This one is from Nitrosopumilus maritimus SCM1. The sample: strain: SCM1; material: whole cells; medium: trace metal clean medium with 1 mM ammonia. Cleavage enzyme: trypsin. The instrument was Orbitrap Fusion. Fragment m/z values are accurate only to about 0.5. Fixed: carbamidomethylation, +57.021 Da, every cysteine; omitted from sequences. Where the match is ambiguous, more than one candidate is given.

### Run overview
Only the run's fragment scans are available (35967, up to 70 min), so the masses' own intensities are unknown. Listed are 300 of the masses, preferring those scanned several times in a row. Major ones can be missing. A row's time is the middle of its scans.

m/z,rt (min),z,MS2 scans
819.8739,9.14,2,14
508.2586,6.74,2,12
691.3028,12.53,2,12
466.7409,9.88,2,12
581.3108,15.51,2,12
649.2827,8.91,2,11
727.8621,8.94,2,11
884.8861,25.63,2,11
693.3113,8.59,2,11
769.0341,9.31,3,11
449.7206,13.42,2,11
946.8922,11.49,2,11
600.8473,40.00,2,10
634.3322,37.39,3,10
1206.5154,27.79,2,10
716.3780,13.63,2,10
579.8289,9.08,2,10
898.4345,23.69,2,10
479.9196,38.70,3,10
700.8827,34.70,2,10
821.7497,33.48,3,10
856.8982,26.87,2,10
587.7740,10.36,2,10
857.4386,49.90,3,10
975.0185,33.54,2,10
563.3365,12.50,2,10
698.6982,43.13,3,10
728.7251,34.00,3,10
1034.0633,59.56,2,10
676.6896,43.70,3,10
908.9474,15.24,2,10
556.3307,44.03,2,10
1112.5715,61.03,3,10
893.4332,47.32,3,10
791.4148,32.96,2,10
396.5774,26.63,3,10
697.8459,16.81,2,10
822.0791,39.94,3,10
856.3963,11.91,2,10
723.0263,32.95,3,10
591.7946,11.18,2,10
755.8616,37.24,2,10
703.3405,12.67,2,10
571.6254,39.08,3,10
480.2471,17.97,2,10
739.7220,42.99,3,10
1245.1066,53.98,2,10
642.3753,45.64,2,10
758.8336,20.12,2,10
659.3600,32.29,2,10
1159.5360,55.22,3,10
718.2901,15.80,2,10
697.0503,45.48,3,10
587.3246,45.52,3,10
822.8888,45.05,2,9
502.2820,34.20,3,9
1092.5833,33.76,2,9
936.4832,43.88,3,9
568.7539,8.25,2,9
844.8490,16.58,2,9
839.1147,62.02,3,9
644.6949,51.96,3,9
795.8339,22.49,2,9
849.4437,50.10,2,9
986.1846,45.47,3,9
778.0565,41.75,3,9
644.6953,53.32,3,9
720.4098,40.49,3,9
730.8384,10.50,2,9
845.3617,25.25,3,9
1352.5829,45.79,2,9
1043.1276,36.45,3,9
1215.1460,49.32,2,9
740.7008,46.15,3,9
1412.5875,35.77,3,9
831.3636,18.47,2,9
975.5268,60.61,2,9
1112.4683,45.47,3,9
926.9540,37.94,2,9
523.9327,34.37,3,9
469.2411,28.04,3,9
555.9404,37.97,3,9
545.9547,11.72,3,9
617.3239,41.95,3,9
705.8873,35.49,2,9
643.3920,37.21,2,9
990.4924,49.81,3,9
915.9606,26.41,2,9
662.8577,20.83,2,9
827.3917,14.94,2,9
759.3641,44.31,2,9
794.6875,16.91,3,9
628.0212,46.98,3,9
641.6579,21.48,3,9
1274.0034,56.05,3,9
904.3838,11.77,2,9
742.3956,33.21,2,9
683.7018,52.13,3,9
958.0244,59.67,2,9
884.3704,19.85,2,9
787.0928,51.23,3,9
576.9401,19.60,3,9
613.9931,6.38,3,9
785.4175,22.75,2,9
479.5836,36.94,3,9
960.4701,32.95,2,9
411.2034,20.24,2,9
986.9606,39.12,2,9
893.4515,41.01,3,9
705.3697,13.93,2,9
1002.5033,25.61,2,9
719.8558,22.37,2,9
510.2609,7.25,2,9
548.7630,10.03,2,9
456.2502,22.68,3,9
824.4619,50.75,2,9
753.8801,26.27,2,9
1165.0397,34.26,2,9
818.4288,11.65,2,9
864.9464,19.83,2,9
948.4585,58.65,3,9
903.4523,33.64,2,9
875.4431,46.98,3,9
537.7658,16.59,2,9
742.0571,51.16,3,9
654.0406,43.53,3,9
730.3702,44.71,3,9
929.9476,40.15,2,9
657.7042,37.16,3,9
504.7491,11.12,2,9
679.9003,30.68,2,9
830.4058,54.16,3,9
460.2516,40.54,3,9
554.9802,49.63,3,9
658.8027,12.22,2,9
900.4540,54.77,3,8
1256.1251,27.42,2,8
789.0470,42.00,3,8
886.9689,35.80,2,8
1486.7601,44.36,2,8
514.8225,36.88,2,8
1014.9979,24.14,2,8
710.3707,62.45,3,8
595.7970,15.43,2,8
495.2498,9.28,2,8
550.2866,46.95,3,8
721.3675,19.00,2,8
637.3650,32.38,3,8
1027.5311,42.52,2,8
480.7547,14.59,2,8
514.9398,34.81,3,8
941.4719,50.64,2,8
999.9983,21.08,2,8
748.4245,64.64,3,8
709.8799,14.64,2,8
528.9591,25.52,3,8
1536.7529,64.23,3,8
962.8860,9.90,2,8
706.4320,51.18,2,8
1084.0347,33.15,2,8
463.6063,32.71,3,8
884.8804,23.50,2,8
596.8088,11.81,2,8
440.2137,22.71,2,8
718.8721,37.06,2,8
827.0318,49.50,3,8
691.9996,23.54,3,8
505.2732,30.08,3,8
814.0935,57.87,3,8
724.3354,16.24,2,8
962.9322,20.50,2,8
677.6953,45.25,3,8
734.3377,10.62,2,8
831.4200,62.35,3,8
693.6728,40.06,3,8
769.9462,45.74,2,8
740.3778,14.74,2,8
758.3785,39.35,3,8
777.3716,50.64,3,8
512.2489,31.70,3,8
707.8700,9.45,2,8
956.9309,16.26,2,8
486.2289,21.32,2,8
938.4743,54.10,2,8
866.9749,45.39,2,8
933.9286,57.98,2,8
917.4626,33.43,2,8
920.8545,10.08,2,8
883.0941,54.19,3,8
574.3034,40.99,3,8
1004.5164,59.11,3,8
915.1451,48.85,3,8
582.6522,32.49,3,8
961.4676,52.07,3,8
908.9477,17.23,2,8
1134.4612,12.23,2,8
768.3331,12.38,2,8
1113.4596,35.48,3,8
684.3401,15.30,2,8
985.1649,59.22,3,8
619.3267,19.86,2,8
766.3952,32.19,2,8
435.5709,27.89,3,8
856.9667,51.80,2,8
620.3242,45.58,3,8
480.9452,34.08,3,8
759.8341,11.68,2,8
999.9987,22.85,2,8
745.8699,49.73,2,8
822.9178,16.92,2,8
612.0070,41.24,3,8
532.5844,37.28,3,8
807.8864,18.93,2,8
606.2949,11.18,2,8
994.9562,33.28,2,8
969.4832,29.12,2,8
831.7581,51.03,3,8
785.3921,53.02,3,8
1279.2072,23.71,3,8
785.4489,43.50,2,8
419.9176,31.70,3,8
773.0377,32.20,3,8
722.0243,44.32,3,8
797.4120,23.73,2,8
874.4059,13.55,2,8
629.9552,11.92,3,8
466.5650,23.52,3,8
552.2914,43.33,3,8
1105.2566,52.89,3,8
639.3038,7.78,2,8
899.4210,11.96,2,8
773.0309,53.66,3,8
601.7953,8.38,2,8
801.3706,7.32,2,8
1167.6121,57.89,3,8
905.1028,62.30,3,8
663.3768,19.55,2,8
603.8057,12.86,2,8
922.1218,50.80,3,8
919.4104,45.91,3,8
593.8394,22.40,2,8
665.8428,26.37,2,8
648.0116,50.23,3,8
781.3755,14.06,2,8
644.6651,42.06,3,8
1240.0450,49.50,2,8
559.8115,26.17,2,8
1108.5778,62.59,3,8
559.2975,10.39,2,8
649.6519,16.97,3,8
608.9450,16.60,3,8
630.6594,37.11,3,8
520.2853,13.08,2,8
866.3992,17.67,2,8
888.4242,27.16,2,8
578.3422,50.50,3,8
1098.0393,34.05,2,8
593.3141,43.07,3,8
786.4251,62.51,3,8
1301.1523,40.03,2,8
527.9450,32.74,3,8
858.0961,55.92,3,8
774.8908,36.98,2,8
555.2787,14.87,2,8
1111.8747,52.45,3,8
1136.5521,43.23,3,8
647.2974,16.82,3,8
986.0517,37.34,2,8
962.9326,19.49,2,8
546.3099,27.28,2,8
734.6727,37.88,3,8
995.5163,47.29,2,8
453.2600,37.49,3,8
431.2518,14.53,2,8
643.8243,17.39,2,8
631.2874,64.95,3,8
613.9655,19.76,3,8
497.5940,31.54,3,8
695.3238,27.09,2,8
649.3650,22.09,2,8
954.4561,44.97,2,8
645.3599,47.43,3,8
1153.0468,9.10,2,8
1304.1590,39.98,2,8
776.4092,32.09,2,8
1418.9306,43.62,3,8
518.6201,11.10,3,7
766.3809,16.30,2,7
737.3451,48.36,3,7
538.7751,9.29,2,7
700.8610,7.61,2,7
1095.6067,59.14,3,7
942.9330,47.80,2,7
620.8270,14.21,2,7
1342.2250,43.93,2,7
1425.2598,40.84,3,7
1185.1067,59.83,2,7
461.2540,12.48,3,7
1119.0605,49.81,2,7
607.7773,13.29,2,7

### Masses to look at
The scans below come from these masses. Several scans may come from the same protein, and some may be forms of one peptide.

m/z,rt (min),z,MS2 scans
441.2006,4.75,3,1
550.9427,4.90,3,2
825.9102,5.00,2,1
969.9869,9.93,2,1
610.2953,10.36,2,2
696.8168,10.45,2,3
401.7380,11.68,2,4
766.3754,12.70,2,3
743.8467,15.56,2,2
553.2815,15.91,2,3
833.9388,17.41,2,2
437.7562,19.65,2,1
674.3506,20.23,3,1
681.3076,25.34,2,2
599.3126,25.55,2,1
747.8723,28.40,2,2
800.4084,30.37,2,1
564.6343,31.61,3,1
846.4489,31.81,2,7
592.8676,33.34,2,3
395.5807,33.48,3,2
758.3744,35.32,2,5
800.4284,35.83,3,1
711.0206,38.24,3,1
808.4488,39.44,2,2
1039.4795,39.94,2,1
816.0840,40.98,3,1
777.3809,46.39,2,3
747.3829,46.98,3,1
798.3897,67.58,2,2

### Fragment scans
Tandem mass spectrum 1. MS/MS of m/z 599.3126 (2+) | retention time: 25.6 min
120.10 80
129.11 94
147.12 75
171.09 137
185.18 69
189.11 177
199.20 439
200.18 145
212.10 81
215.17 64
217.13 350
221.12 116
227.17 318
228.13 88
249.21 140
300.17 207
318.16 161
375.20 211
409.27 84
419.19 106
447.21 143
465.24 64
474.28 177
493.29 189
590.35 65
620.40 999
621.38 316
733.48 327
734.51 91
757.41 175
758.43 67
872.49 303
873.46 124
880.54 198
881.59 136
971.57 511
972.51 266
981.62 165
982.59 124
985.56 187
Best hit: TDTFIPNYVK (99%)
Ion assignments:
120.10: imm F
129.11: y1-H2O
147.12: y1
189.11: a2
199.20: b2-H2O
217.13: b2
300.17: b3-H2O
318.16: b3
409.27: y3
447.21: b4-H2O
465.24: b4
590.35: p-H2O++
620.40: y5
621.38: y5 M+1
733.48: y6
734.51: y6 M+1
880.54: y7
881.59: y7 M+1
981.62: y8
982.59: y8 M+1

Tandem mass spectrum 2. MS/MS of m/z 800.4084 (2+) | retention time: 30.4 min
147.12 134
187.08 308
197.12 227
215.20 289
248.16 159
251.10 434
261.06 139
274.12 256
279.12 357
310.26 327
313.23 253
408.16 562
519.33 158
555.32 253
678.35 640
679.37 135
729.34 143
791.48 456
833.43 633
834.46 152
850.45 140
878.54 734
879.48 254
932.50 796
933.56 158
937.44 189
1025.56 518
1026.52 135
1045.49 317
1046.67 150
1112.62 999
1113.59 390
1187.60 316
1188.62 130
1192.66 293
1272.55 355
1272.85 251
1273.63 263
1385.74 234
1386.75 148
Best hit: ITLCSFSISNSAATK (99%)
Ion assignments:
147.12: y1
187.08: a2
197.12: b2-H2O
215.20: b2
248.16: y2
310.26: b3-H2O
678.35: y7
679.37: y7 M+1
878.54: y9
879.48: y9 M+1
1025.56: y10
1026.52: y10 M+1
1112.62: y11
1113.59: y11 M+1
1192.66: b11-H2O
1272.55: y12
1385.74: y13
1386.75: y13 M+1

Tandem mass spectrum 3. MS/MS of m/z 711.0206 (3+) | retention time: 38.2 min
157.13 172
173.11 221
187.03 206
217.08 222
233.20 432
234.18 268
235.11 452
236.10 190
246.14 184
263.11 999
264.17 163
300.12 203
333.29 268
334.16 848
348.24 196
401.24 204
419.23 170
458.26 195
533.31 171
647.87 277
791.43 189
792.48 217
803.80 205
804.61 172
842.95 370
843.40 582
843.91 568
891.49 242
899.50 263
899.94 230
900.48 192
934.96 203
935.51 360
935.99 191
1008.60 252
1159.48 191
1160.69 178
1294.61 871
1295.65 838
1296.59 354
Best hit: FDAIYVKPQEYEDSLWK (99%)
Ion assignments:
235.11: a2
246.14: b2-NH3
263.11: b2
333.29: y2
334.16: b3
419.23: b7++ or a4
533.31: y4
647.87: y10++
842.95: y13++
899.50: y14++
934.96: y15++
1294.61: y10
1295.65: y10 M+1

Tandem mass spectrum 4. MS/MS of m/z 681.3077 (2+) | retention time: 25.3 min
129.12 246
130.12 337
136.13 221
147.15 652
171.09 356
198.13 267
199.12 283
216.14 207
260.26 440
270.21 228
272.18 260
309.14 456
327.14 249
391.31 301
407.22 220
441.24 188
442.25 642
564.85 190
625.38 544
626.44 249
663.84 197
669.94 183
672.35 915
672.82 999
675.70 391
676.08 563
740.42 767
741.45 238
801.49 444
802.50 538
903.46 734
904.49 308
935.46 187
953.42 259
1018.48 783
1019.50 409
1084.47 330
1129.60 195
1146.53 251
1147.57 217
Best hit: QSQDYDSFMIK (99%)
Ion assignments:
129.12: y1-H2O
130.12: y1-NH3
136.13: imm Y
147.15: y1
198.13: b2-H2O
199.12: b2-NH3
216.14: b2
260.26: y2
327.14: b3-NH3
391.31: y3
441.24: b4-H2O
442.25: b4-NH3
564.85: y9-H2O++
625.38: y5
626.44: y5 M+1
672.35: p-H2O++
740.42: y6
741.45: y6 M+1
903.46: y7
904.49: y7 M+1
953.42: b8-H2O
1018.48: y8
1019.50: y8 M+1
1084.47: b9-H2O
1129.60: y9-NH3
1146.53: y9
1147.57: y9 M+1

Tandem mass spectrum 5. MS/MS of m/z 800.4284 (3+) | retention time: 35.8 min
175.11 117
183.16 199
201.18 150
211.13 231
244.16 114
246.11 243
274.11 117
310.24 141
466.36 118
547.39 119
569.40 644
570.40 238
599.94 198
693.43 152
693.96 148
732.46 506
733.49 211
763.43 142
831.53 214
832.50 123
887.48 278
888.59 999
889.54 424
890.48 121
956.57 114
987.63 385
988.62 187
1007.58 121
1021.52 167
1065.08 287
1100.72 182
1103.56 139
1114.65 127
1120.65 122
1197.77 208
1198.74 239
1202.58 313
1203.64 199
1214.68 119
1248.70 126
Best hit: VSEPNEKFDGVPLVGVYPVPTR (90%)
Ion assignments:
175.11: y1
466.36: b8++
569.40: y5
570.40: y5 M+1
732.46: y6
733.49: y6 M+1
831.53: y7
832.50: y7 M+1
888.59: y8
889.54: y8 M+1
987.63: y9
988.62: y9 M+1
1100.72: y10
1103.56: b10
1197.77: y11
1202.58: b11
1203.64: b11 M+1

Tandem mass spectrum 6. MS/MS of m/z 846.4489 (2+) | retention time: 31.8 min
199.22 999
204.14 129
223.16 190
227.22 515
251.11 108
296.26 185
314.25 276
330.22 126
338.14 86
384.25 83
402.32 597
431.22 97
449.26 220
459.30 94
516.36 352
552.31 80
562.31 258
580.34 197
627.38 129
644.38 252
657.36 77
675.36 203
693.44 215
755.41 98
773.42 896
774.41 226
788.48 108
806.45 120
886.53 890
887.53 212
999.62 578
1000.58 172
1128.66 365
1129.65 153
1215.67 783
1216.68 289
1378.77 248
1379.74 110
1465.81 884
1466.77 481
Best hit: LISYSELIEQNPTGK (99%)
Ion assignments:
199.22: a2
204.14: y2
227.22: b2
296.26: b3-H2O
314.25: b3
384.25: y4-H2O
402.32: y4
449.26: a4
459.30: b4-H2O
516.36: y5
627.38: y6-NH3
644.38: y6
675.36: b6-H2O
693.44: b6
755.41: y7-H2O
773.42: y7
774.41: y7 M+1
788.48: b7-H2O
806.45: b7
886.53: y8
887.53: y8 M+1
999.62: y9
1000.58: y9 M+1
1128.66: y10
1129.65: y10 M+1
1215.67: y11
1216.68: y11 M+1
1378.77: y12
1379.74: y12 M+1
1465.81: y13
1466.77: y13 M+1

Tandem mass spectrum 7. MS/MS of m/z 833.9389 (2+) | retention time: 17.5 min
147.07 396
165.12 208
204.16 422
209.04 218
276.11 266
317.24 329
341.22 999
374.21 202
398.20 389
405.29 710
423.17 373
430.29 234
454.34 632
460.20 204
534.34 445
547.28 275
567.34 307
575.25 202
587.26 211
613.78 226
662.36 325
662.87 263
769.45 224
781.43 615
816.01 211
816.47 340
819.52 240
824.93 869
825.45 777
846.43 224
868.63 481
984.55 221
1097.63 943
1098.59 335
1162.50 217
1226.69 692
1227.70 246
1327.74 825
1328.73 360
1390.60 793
Best hit: EPITENDSTIIIHGK (99%)
Ion assignments:
147.07: y1
204.16: y2
209.04: b2-H2O
341.22: y3
423.17: b4-H2O
454.34: y4
567.34: y5
613.78: y11++
769.45: y14++
781.43: y7
824.93: p-H2O++
868.63: y8
1097.63: y10
1098.59: y10 M+1
1226.69: y11
1227.70: y11 M+1
1327.74: y12
1328.73: y12 M+1

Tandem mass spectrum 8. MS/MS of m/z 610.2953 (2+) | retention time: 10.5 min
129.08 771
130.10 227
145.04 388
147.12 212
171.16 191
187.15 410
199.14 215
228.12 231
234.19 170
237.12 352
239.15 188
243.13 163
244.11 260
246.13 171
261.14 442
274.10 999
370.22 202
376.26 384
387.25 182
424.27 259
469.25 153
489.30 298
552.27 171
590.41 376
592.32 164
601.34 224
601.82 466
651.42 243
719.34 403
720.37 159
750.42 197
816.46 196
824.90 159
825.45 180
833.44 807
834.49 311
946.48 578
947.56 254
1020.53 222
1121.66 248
Best hit: SGELNETIDGGK (99%)
Ion assignments:
129.08: y1-H2O
145.04: b2
147.12: y1
187.15: y2-NH3
243.13: y3-H2O
244.11: y3-NH3
246.13: a3
261.14: y3
274.10: b3
376.26: y4
387.25: b4
489.30: y5
590.41: y6
601.34: p-H2O++
719.34: y7
720.37: y7 M+1
816.46: a8 or y8-NH3
833.44: y8
834.49: y8 M+1
946.48: y9
947.56: y9 M+1

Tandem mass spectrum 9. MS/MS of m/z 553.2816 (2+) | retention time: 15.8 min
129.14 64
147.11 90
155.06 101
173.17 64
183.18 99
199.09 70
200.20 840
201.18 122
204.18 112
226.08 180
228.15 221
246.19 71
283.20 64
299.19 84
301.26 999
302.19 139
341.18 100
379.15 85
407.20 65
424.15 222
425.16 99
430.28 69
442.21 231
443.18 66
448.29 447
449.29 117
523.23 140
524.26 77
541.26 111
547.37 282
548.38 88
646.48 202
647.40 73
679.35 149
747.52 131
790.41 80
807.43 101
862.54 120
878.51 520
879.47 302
Best hit: ENDTVVFPGK (99%)
Ion assignments:
129.14: y1-H2O
147.11: y1
204.18: y2
226.08: b2-H2O
283.20: y3-H2O
301.26: y3
341.18: b3-H2O
430.28: y4-H2O
442.21: b4-H2O
448.29: y4
449.29: y4 M+1
541.26: b5-H2O
547.37: y5
548.38: y5 M+1
646.48: y6
647.40: y6 M+1
747.52: y7
862.54: y8

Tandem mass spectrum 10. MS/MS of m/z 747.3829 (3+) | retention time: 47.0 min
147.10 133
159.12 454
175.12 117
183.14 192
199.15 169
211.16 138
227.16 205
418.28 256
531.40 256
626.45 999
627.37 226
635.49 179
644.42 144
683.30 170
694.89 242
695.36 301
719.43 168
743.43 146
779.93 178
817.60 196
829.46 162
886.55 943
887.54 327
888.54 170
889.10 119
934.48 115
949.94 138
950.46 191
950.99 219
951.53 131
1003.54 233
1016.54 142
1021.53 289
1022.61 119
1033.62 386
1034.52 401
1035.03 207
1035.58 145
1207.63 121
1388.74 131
Best hit: LPSHSLPMASWFGGQLIAGDR (99%)
Ion assignments:
159.12: imm W
175.12: y1
183.14: a2
211.16: b2
418.28: y4
531.40: y5
626.45: y6-H2O
635.49: b6
644.42: y6
829.46: y8
886.55: y9
887.54: y9 M+1
934.48: b9
1003.54: b10-H2O
1016.54: y10-NH3
1021.53: b10
1022.61: b10 M+1
1033.62: y10 or b20++
1207.63: b11

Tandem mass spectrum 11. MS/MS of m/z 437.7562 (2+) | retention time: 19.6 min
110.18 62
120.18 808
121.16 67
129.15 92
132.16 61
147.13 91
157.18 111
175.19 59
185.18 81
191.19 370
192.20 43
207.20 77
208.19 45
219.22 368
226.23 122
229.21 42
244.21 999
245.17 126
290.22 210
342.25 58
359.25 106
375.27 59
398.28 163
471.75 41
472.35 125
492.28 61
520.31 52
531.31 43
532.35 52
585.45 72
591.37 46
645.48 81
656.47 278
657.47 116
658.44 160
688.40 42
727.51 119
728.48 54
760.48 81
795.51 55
Best hit: FAAIIDPK (99%)
Ion assignments:
129.15: y1-H2O
147.13: y1
191.19: a2
219.22: b2
226.23: y2-H2O
244.21: y2
290.22: b3
342.25: y3-NH3
359.25: y3
375.27: a4
472.35: y4
585.45: y5
656.47: y6
657.47: y6 M+1
727.51: y7
728.48: b7

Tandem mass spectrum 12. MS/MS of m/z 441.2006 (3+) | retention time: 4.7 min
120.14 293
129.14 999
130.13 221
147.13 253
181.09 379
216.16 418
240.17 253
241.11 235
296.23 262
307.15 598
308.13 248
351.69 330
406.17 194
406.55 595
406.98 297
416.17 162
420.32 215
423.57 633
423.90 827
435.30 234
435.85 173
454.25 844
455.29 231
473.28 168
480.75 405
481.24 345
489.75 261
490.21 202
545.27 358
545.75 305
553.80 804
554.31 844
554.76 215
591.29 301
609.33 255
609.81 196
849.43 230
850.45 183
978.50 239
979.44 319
Best hit: SQKEEEHFCK (99%)
Ion assignments:
120.14: imm F
129.14: y1-H2O
147.13: y1
216.16: b2
296.23: y4++
307.15: y2
416.17: y6-H2O++
454.25: y3
473.28: b4
489.75: y7++
553.80: y8++
591.29: y4
849.43: y6
978.50: y7

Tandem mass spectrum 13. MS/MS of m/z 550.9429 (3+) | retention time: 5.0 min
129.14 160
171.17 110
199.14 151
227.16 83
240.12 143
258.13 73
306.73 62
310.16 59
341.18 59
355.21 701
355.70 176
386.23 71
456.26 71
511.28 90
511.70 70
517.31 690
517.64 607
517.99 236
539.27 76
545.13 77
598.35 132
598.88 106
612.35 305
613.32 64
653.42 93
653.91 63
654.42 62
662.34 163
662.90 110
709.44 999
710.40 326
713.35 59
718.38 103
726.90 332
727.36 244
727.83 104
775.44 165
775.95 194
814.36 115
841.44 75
Best hit: TPEQTQEKPPENPR (99%)
Ion assignments:
171.17: a2
199.14: b2
258.13: y4++
306.73: y5++
310.16: b3-H2O
355.21: y6++
386.23: y3
456.26: b4
511.28: b9-H2O++ or y13-H2O+++
517.31: y13+++
545.13: p-H2O+++
598.35: y10++
612.35: y5
613.32: y5 M+1
653.42: y11-H2O++
662.34: y11++
709.44: y6
710.40: y6 M+1
726.90: y12++
775.44: y13++
814.36: b7

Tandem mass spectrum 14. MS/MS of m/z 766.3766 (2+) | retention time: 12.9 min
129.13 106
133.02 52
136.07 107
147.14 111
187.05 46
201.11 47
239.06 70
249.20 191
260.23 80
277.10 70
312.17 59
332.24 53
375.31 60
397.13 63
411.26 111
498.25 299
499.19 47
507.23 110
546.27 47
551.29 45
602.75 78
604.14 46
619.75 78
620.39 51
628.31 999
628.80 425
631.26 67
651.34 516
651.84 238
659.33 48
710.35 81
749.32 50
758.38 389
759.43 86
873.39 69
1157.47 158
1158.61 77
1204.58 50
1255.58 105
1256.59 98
Best hit: YLPGNNDPDTINAK (99%)
Ion assignments:
129.13: y1-H2O
147.14: y1
201.11: y2-NH3
249.20: a2
277.10: b2
332.24: y3
546.27: y5
551.29: y10++
628.31: y12++
631.26: a6
659.33: b6
758.38: y7
759.43: y7 M+1
873.39: y8
1255.58: y12
1256.59: y12 M+1

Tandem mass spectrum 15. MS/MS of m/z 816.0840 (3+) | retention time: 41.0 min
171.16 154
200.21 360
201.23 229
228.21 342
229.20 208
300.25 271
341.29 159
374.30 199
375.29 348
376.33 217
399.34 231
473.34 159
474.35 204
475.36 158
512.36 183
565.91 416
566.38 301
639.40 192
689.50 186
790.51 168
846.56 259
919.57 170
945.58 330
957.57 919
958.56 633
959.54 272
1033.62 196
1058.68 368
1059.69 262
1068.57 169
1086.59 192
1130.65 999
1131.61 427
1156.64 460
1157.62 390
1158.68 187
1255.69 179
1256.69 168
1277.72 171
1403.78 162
Best hit: GLEVLQNAESQFPNETAMIVQK (99%)
Ion assignments:
171.16: b2
200.21: b4++
300.25: b3
374.30: y3
399.34: b4
512.36: b5
565.91: y10++
639.40: y11++
689.50: y6
790.51: y7
919.57: y8
1033.62: y9
1086.59: b20++
1130.65: y10
1131.61: y10 M+1
1277.72: y11

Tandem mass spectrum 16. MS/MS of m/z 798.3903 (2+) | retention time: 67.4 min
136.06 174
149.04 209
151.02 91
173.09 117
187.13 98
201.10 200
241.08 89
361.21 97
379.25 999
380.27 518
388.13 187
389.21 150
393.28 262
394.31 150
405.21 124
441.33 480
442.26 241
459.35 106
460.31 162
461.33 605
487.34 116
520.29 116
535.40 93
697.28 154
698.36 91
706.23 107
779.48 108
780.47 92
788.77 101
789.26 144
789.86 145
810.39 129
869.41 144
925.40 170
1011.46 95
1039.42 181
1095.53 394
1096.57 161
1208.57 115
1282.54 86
Best hit: EEEIGLDLAQHGER (90%)
Ion assignments:
241.08: b2-H2O
361.21: y3
388.13: b3
697.28: y6
698.36: y6 M+1
789.26: p-H2O++
810.39: y7
925.40: y8
1095.53: y10
1096.57: y10 M+1
1208.57: y11

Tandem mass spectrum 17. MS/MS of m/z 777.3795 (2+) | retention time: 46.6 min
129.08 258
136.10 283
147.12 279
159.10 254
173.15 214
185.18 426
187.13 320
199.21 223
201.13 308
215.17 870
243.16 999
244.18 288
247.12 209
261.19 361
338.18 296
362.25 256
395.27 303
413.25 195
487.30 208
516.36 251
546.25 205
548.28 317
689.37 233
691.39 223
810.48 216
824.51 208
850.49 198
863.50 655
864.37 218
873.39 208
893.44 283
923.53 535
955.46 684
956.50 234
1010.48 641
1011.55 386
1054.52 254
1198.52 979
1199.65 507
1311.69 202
Best hit: ELIGMFSPMWTNK (99%)
Ion assignments:
129.08: y1-H2O
147.12: y1
159.10: imm W
215.17: a2
243.16: b2
261.19: y2
338.18: b3-H2O
362.25: y3
395.27: b4-H2O
413.25: b4
516.36: a5
548.28: y4
691.39: b6
863.50: y7
864.37: y7 M+1
1010.48: y8
1011.55: y8 M+1
1198.52: y10
1199.65: y10 M+1
1311.69: y11

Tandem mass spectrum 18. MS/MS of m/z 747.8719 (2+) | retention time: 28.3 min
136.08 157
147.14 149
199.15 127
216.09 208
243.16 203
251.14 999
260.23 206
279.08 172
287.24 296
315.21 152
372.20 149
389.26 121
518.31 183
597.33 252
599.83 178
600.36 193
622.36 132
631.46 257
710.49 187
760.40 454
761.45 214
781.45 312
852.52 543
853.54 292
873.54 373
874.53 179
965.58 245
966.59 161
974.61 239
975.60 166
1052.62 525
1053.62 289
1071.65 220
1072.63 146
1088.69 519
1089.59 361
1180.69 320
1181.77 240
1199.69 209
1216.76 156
Best hit: DYQNTIELEELK (99%)
Ion assignments:
136.08: imm Y
147.14: y1
243.16: y2-NH3
251.14: a2
260.23: y2
279.08: b2
389.26: y3
518.31: y4
599.83: y10-H2O++
622.36: b5
631.46: y5
760.40: y6
761.45: y6 M+1
873.54: y7
874.53: y7 M+1
974.61: y8
975.60: y8 M+1
1071.65: y9-NH3
1072.63: y9-NH3 M+1
1088.69: y9
1089.59: y9 M+1
1199.69: y10-NH3
1216.76: y10

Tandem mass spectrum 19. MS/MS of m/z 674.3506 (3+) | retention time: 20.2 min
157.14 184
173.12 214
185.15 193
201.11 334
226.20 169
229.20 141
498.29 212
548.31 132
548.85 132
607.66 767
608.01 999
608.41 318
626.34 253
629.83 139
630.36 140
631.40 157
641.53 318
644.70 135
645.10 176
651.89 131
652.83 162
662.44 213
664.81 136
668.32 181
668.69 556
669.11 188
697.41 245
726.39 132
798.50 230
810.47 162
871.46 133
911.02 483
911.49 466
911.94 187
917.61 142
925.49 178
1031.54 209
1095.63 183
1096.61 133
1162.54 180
Compared with scan 16, this peptide measures about 425.26 Da heavier. The peaks in common include that scan's y6, y7, y8 and y10.
Best hit: VTPKEEEIGLDLAQHGER (99%)
Ion assignments:
157.14: y1-H2O
173.12: a2
201.11: b2
498.29: y4
548.31: y10++
608.01: y16+++
626.34: y5
641.53: y17+++
668.69: p-H2O+++
697.41: y6
798.50: y14++
810.47: y7
911.02: y16++
925.49: y8
1095.63: y10

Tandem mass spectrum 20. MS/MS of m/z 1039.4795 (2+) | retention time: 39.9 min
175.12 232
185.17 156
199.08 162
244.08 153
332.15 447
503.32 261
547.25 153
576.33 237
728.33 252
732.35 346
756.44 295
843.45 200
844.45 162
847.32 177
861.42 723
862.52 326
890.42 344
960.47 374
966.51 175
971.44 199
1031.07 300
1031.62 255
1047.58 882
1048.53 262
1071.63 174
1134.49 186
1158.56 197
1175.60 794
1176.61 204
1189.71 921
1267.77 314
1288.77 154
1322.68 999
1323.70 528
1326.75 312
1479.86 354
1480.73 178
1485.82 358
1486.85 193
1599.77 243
Best hit: TTFENYFQSVENDNTLR (99%)
Ion assignments:
175.12: y1 or a2
185.17: b2-H2O
332.15: b3-H2O
503.32: y4
576.33: b5-NH3
728.33: a6
732.35: y6
756.44: b6
843.45: y7-H2O
861.42: y7
862.52: y7 M+1
960.47: y8
1047.58: y9
1048.53: y9 M+1
1158.56: y10-NH3
1175.60: y10
1176.61: y10 M+1
1322.68: y11
1323.70: y11 M+1
1485.82: y12
1486.85: y12 M+1
1599.77: y13

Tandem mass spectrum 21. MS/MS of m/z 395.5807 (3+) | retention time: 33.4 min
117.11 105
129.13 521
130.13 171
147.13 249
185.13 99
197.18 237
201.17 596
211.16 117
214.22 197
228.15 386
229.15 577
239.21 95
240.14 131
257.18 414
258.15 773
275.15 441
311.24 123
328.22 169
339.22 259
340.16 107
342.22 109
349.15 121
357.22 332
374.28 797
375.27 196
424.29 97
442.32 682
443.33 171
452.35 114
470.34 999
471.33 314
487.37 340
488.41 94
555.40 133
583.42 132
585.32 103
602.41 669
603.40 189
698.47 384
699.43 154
Best hit: KIDLLDIVQK (99%)
Ion assignments:
129.13: y1-H2O
147.13: y1
214.22: a2
257.18: y2-H2O
275.15: y2
339.22: b3-H2O
357.22: b3
374.28: y3
375.27: y3 M+1
452.35: b4-H2O
470.34: b4
471.33: b4 M+1
487.37: y4
488.41: y4 M+1
583.42: b5
585.32: y5-NH3
602.41: y5
603.40: y5 M+1
698.47: b6
699.43: b6 M+1

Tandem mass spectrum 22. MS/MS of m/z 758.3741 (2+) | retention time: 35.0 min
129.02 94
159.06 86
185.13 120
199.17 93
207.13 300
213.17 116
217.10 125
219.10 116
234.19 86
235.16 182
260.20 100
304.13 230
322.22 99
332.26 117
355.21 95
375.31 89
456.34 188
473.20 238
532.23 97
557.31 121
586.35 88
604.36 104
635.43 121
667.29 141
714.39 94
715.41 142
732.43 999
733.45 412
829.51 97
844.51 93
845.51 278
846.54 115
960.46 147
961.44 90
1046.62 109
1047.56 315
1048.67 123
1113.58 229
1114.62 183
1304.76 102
Best hit: FSSFSDLPPYDLK (99%)
Ion assignments:
207.13: a2
217.10: b2-H2O
235.16: b2
260.20: y2
304.13: b3-H2O
322.22: b3
375.31: y3
635.43: y5
714.39: y6-H2O
715.41: y6-NH3
732.43: y6
733.45: y6 M+1
845.51: y7
846.54: y7 M+1
960.46: y8 or b9-H2O
1047.56: y9
1048.67: y9 M+1
1113.58: a10

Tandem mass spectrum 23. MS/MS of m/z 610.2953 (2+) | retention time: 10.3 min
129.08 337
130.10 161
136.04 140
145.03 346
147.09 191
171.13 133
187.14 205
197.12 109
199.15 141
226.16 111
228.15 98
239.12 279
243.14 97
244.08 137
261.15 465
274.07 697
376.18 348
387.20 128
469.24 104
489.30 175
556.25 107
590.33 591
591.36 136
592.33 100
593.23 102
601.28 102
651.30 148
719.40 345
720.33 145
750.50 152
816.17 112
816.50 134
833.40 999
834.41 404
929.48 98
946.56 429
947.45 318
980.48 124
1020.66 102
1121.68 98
The same precursor as scan 8 and at about the same time. Shared peaks include scan 8's y1, y3, y4, y5, y6, y7, y8 and y9.
Best hit: SGELNETIDGGK (99%)
Ion assignments:
129.08: y1-H2O
145.03: b2
147.09: y1
187.14: y2-NH3
243.14: y3-H2O
244.08: y3-NH3
261.15: y3
274.07: b3
376.18: y4
387.20: b4
489.30: y5
590.33: y6
591.36: y6 M+1
601.28: p-H2O++
719.40: y7
720.33: y7 M+1
833.40: y8
834.41: y8 M+1
929.48: y9-NH3
946.56: y9
947.45: y9 M+1

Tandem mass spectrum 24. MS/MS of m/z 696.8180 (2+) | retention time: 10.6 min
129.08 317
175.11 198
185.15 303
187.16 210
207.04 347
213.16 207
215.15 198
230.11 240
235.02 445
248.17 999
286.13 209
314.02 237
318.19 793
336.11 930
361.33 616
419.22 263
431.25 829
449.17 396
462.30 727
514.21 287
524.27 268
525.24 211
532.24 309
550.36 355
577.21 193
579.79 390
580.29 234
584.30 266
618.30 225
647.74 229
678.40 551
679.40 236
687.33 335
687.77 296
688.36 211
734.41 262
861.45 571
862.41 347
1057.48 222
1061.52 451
Best hit: DSESLNENSELR (80%); none of these (20%)
Ion assignments:
175.11: y1 or a2
185.15: b2-H2O
314.02: b3-H2O
419.22: b4
431.25: y7++
514.21: b5-H2O
532.24: b5
618.30: y5
687.33: p-H2O++
861.45: y7
862.41: y7 M+1
1061.52: y9

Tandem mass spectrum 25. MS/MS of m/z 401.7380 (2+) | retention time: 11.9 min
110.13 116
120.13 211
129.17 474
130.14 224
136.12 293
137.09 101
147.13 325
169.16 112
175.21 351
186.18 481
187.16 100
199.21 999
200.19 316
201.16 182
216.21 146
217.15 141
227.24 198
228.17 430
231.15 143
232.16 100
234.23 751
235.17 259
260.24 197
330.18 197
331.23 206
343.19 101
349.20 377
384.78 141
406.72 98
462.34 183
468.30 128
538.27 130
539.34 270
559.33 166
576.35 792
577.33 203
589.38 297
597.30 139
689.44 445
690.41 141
Best hit: IINLDSK (99%)
Ion assignments:
129.17: y1-H2O
147.13: y1
199.21: a2
216.21: y2-H2O
227.24: b2
234.23: y2
331.23: y3-H2O
349.20: y3
462.34: y4
559.33: y5-NH3
576.35: y5
577.33: y5 M+1
689.44: y6
690.41: y6 M+1

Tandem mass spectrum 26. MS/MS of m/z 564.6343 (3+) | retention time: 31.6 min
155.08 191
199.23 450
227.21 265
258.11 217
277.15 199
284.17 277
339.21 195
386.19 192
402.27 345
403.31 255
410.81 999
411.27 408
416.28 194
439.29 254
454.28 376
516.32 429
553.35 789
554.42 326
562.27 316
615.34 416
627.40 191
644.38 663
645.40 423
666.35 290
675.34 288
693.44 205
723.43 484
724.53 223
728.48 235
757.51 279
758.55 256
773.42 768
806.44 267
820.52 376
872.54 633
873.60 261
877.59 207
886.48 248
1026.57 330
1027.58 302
The same neutral mass as scan 6, at another charge and at about the same time. The peaks in common include scan 6's b2, b6, b7, y4, y5, y6 and y8.
Best hit: LISYSELIEQNPTGK (99%)
Ion assignments:
199.23: a2
227.21: b2
402.27: y4
516.32: y5
627.40: y6-NH3
644.38: y6
675.34: b6-H2O
693.44: b6
773.42: y7 or b14++
806.44: b7
886.48: y8

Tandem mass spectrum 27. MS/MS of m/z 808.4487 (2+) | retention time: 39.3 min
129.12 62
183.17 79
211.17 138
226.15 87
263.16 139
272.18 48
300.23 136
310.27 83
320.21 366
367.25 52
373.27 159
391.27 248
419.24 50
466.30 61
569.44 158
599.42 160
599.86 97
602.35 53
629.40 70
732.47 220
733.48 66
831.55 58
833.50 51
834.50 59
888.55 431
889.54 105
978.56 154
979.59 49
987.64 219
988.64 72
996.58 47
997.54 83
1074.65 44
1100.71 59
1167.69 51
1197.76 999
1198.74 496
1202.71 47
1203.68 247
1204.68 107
Compared with scan 5, the neutral mass is about 783.38 Da lighter. Recurring here: that scan's y5, y6, y7, y8, y9, y10 and y11. Moved by the same mass: that scan's b10 to 320.21 (b3 here), b11 to 419.24 (b4 here).
Best hit: FDGVPLVGVYPVPTR (99%)
Ion assignments:
263.16: b2
320.21: b3
373.27: y3
391.27: a4
419.24: b4
569.44: y5
599.42: y11++
629.40: b6
732.47: y6
733.48: y6 M+1
831.55: y7
888.55: y8
889.54: y8 M+1
987.64: y9
988.64: y9 M+1
1100.71: y10
1197.76: y11
1198.74: y11 M+1

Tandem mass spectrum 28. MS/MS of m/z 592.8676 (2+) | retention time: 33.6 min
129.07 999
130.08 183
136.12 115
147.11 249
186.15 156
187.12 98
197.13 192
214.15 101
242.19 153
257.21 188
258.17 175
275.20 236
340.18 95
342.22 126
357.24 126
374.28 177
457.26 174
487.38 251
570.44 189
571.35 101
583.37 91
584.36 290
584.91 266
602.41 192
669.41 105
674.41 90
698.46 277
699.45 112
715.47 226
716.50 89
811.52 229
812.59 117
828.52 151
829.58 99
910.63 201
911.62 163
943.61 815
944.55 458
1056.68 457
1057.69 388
The same neutral mass as scan 21, at another charge and at about the same time. Shared peaks include scan 21's b3, b5, b6, y1, y2, y3, y4 and y5.
Best hit: KIDLLDIVQK (99%)
Ion assignments:
129.07: y1-H2O
147.11: y1
214.15: a2
242.19: b2
257.21: y2-H2O
275.20: y2
340.18: b3-NH3
357.24: b3
374.28: y3
487.38: y4
583.37: b5
602.41: y5
698.46: b6
699.45: b6 M+1
715.47: y6
716.50: y6 M+1
811.52: b7
812.59: b7 M+1
828.52: y7
829.58: y7 M+1
910.63: b8
943.61: y8
944.55: y8 M+1
1056.68: y9
1057.69: y9 M+1

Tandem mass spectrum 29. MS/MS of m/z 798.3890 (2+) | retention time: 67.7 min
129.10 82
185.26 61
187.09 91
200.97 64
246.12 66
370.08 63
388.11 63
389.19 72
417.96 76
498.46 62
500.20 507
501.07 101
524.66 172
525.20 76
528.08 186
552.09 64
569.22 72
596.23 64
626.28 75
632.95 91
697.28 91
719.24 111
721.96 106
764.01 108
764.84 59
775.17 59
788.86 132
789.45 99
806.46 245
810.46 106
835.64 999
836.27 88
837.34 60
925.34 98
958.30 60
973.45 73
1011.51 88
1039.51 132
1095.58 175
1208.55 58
The same precursor as scan 16 and at about the same time. Recurring here: that scan's b3, y6, y7, y8, y10 and y11.
Best hit: EEEIGLDLAQHGER (99%)
Ion assignments:
370.08: b3-H2O
388.11: b3
626.28: y5
697.28: y6
789.45: p-H2O++
810.46: y7
925.34: y8
1095.58: y10
1208.55: y11

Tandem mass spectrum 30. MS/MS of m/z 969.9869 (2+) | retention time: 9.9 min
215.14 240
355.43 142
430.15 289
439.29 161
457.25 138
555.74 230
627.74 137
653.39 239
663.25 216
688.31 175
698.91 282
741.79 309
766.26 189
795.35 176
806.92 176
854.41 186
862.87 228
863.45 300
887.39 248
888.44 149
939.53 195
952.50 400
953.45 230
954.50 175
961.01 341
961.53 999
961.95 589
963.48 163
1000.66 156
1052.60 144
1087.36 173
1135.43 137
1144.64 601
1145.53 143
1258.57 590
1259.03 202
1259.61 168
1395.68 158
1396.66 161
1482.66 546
Best hit: TIIESHNGSITANNNPTR (90%)
Ion assignments:
215.14: b2
439.29: b4-H2O
457.25: b4
653.39: a6
663.25: b6-H2O
741.79: y14++
795.35: b7
862.87: y16++
887.39: y8
888.44: y8 M+1
939.53: b9
961.01: p-H2O++
961.95: p-NH3++
1000.66: y9
1052.60: b10
1144.64: y11
1145.53: y11 M+1
1258.57: y12
1395.68: y13
1396.66: y13 M+1
1482.66: y14

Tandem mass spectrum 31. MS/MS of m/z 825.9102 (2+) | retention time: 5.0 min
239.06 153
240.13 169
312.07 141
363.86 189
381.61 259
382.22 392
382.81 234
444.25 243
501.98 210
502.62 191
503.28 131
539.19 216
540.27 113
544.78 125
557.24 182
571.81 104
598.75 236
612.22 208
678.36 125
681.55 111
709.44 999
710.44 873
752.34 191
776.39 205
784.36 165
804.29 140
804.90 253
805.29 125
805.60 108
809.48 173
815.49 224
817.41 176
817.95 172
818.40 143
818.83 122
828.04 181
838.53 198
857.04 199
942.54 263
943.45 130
Best hit: TPEQTQEKPPENPR (90%)
Ion assignments:
539.19: b5-H2O
557.24: b5
612.22: y5
709.44: y6
942.54: b8
943.45: b8 M+1

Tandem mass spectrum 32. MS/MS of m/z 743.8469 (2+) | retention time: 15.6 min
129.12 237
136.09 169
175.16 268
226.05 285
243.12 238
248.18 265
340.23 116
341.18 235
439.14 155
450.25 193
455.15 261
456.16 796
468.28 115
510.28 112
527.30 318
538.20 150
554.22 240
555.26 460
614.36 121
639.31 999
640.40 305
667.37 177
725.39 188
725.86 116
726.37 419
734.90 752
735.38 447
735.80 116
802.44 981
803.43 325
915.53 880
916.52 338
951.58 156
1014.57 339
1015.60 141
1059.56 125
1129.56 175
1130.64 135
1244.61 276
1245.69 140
Best hit: QNDDVLYGNGYTK (99%)
Ion assignments:
129.12: y1-H2O
136.09: imm Y
226.05: b2-NH3
243.12: b2
248.18: y2
340.23: b3-H2O
341.18: b3-NH3
450.25: y4-H2O
455.15: b4-H2O
456.16: b4-NH3
468.28: y4
554.22: b5-H2O
555.26: b5-NH3
639.31: y6
640.40: y6 M+1
667.37: b6-H2O
734.90: p-H2O++
802.44: y7
803.43: y7 M+1
915.53: y8
916.52: y8 M+1
1014.57: y9
1015.60: y9 M+1
1129.56: y10
1130.64: y10 M+1
1244.61: y11
1245.69: y11 M+1

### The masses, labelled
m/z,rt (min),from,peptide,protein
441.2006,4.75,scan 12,SQKEEEHFCK,Roadblock/LC7 family protein (A9A4G3)
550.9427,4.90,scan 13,TPEQTQEKPPENPR,Double-stranded DNA-binding domain protein (A9A3T6)
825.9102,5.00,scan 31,TPEQTQEKPPENPR,Double-stranded DNA-binding domain protein (A9A3T6)
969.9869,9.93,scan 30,TIIESHNGSITANNNPTR,Histidine kinase (A9A3S4)
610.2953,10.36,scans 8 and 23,SGELNETIDGGK,Double-stranded DNA-binding domain protein (A9A3T6)
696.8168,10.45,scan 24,DSESLNENSELR (uncertain),-
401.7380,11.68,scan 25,IINLDSK,Roadblock/LC7 family protein (A9A4G3)
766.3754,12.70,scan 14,YLPGNNDPDTINAK,Uncharacterized protein (A9A280)
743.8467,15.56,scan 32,QNDDVLYGNGYTK,Peptidase S8 and S53 subtilisin kexin sedolisin (A9A4Y7)
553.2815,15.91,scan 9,ENDTVVFPGK,rpl18e
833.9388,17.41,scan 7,EPITENDSTIIIHGK,Peptidase S8 and S53 subtilisin kexin sedolisin (A9A4Y7)
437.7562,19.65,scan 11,FAAIIDPK,Roadblock/LC7 family protein (A9A4G3)
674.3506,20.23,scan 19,VTPKEEEIGLDLAQHGER,Ammonium transporter (A9A2R7)
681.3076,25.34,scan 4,QSQDYDSFMIK,Peptidase S8 and S53 subtilisin kexin sedolisin (A9A4Y7)
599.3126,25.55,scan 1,TDTFIPNYVK,Peptidase S8 and S53 subtilisin kexin sedolisin (A9A4Y7)
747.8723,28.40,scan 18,DYQNTIELEELK,SnoaL-like domain-containing protein (A9A4J5)
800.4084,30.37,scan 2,ITLCSFSISNSAATK,rpl18e
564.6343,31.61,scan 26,LISYSELIEQNPTGK,rpl18e
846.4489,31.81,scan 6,LISYSELIEQNPTGK,rpl18e
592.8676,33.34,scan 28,KIDLLDIVQK,Roadblock/LC7 family protein (A9A4G3)
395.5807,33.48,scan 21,KIDLLDIVQK,Roadblock/LC7 family protein (A9A4G3)
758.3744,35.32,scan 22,FSSFSDLPPYDLK,SnoaL-like domain-containing protein (A9A4J5)
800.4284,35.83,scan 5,VSEPNEKFDGVPLVGVYPVPTR,Peptidase S8 and S53 subtilisin kexin sedolisin (A9A4Y7)
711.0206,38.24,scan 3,FDAIYVKPQEYEDSLWK,Uncharacterized protein (A9A280)
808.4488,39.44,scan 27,FDGVPLVGVYPVPTR,Peptidase S8 and S53 subtilisin kexin sedolisin (A9A4Y7)
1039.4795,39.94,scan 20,TTFENYFQSVENDNTLR,Histidine kinase (A9A3S4)
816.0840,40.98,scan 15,GLEVLQNAESQFPNETAMIVQK,Double-stranded DNA-binding domain protein (A9A3T6)
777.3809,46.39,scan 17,ELIGMFSPMWTNK,Uncharacterized protein (A9A280)
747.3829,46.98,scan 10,LPSHSLPMASWFGGQLIAGDR,Peptidase S8 and S53 subtilisin kexin sedolisin (A9A4Y7)
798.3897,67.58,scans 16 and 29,EEEIGLDLAQHGER,Ammonium transporter (A9A2R7)

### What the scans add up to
- Scans 1, 4, 5, 7, 10, 27 and 32: 7 peptides of Peptidase S8 and S53 subtilisin kexin sedolisin (Nmar_1545, A9A4Y7). These scans cover residues 668-678, 750-770, 818-827, 918-939 and 1026-1053 of its 1269 residues.
- Scans 2, 6, 9 and 26: 3 peptides of Large ribosomal subunit protein eL18 (rpl18e, A9A5C4). These scans cover residues 53-62, 73-87 and 95-109 of its 115 residues.
- Scans 3, 14 and 17: 3 peptides of Uncharacterized protein (Nmar_0895, A9A280). These scans cover residues 7-19, 33-49 and 183-196 of its 196 residues.
- Scans 8, 13, 15, 23 and 31: 3 peptides of Double-stranded DNA-binding domain protein (Nmar_1452, A9A3T6). These scans cover residues 31-44, 55-76 and 83-94 of its 134 residues.
- Scans 11, 12, 21, 25 and 28: 4 peptides of Roadblock/LC7 family protein (Nmar_0756, A9A4G3). These scans cover residues 5-21, 24-31 and 48-57 of its 125 residues.
- Scans 16, 19 and 29: 2 peptides of Ammonium transporter (Nmar_1698, A9A2R7). These scans cover residues 499-516 of its 521 residues.
- Scans 18 and 22: 2 peptides of SnoaL-like domain-containing protein (Nmar_1077, A9A4J5). These scans cover residues 36-60 of its 134 residues.
- Scans 20 and 30: 2 peptides of Histidine kinase (Nmar_1440, A9A3S4). These scans cover residues 72-88 and 400-417 of its 427 residues.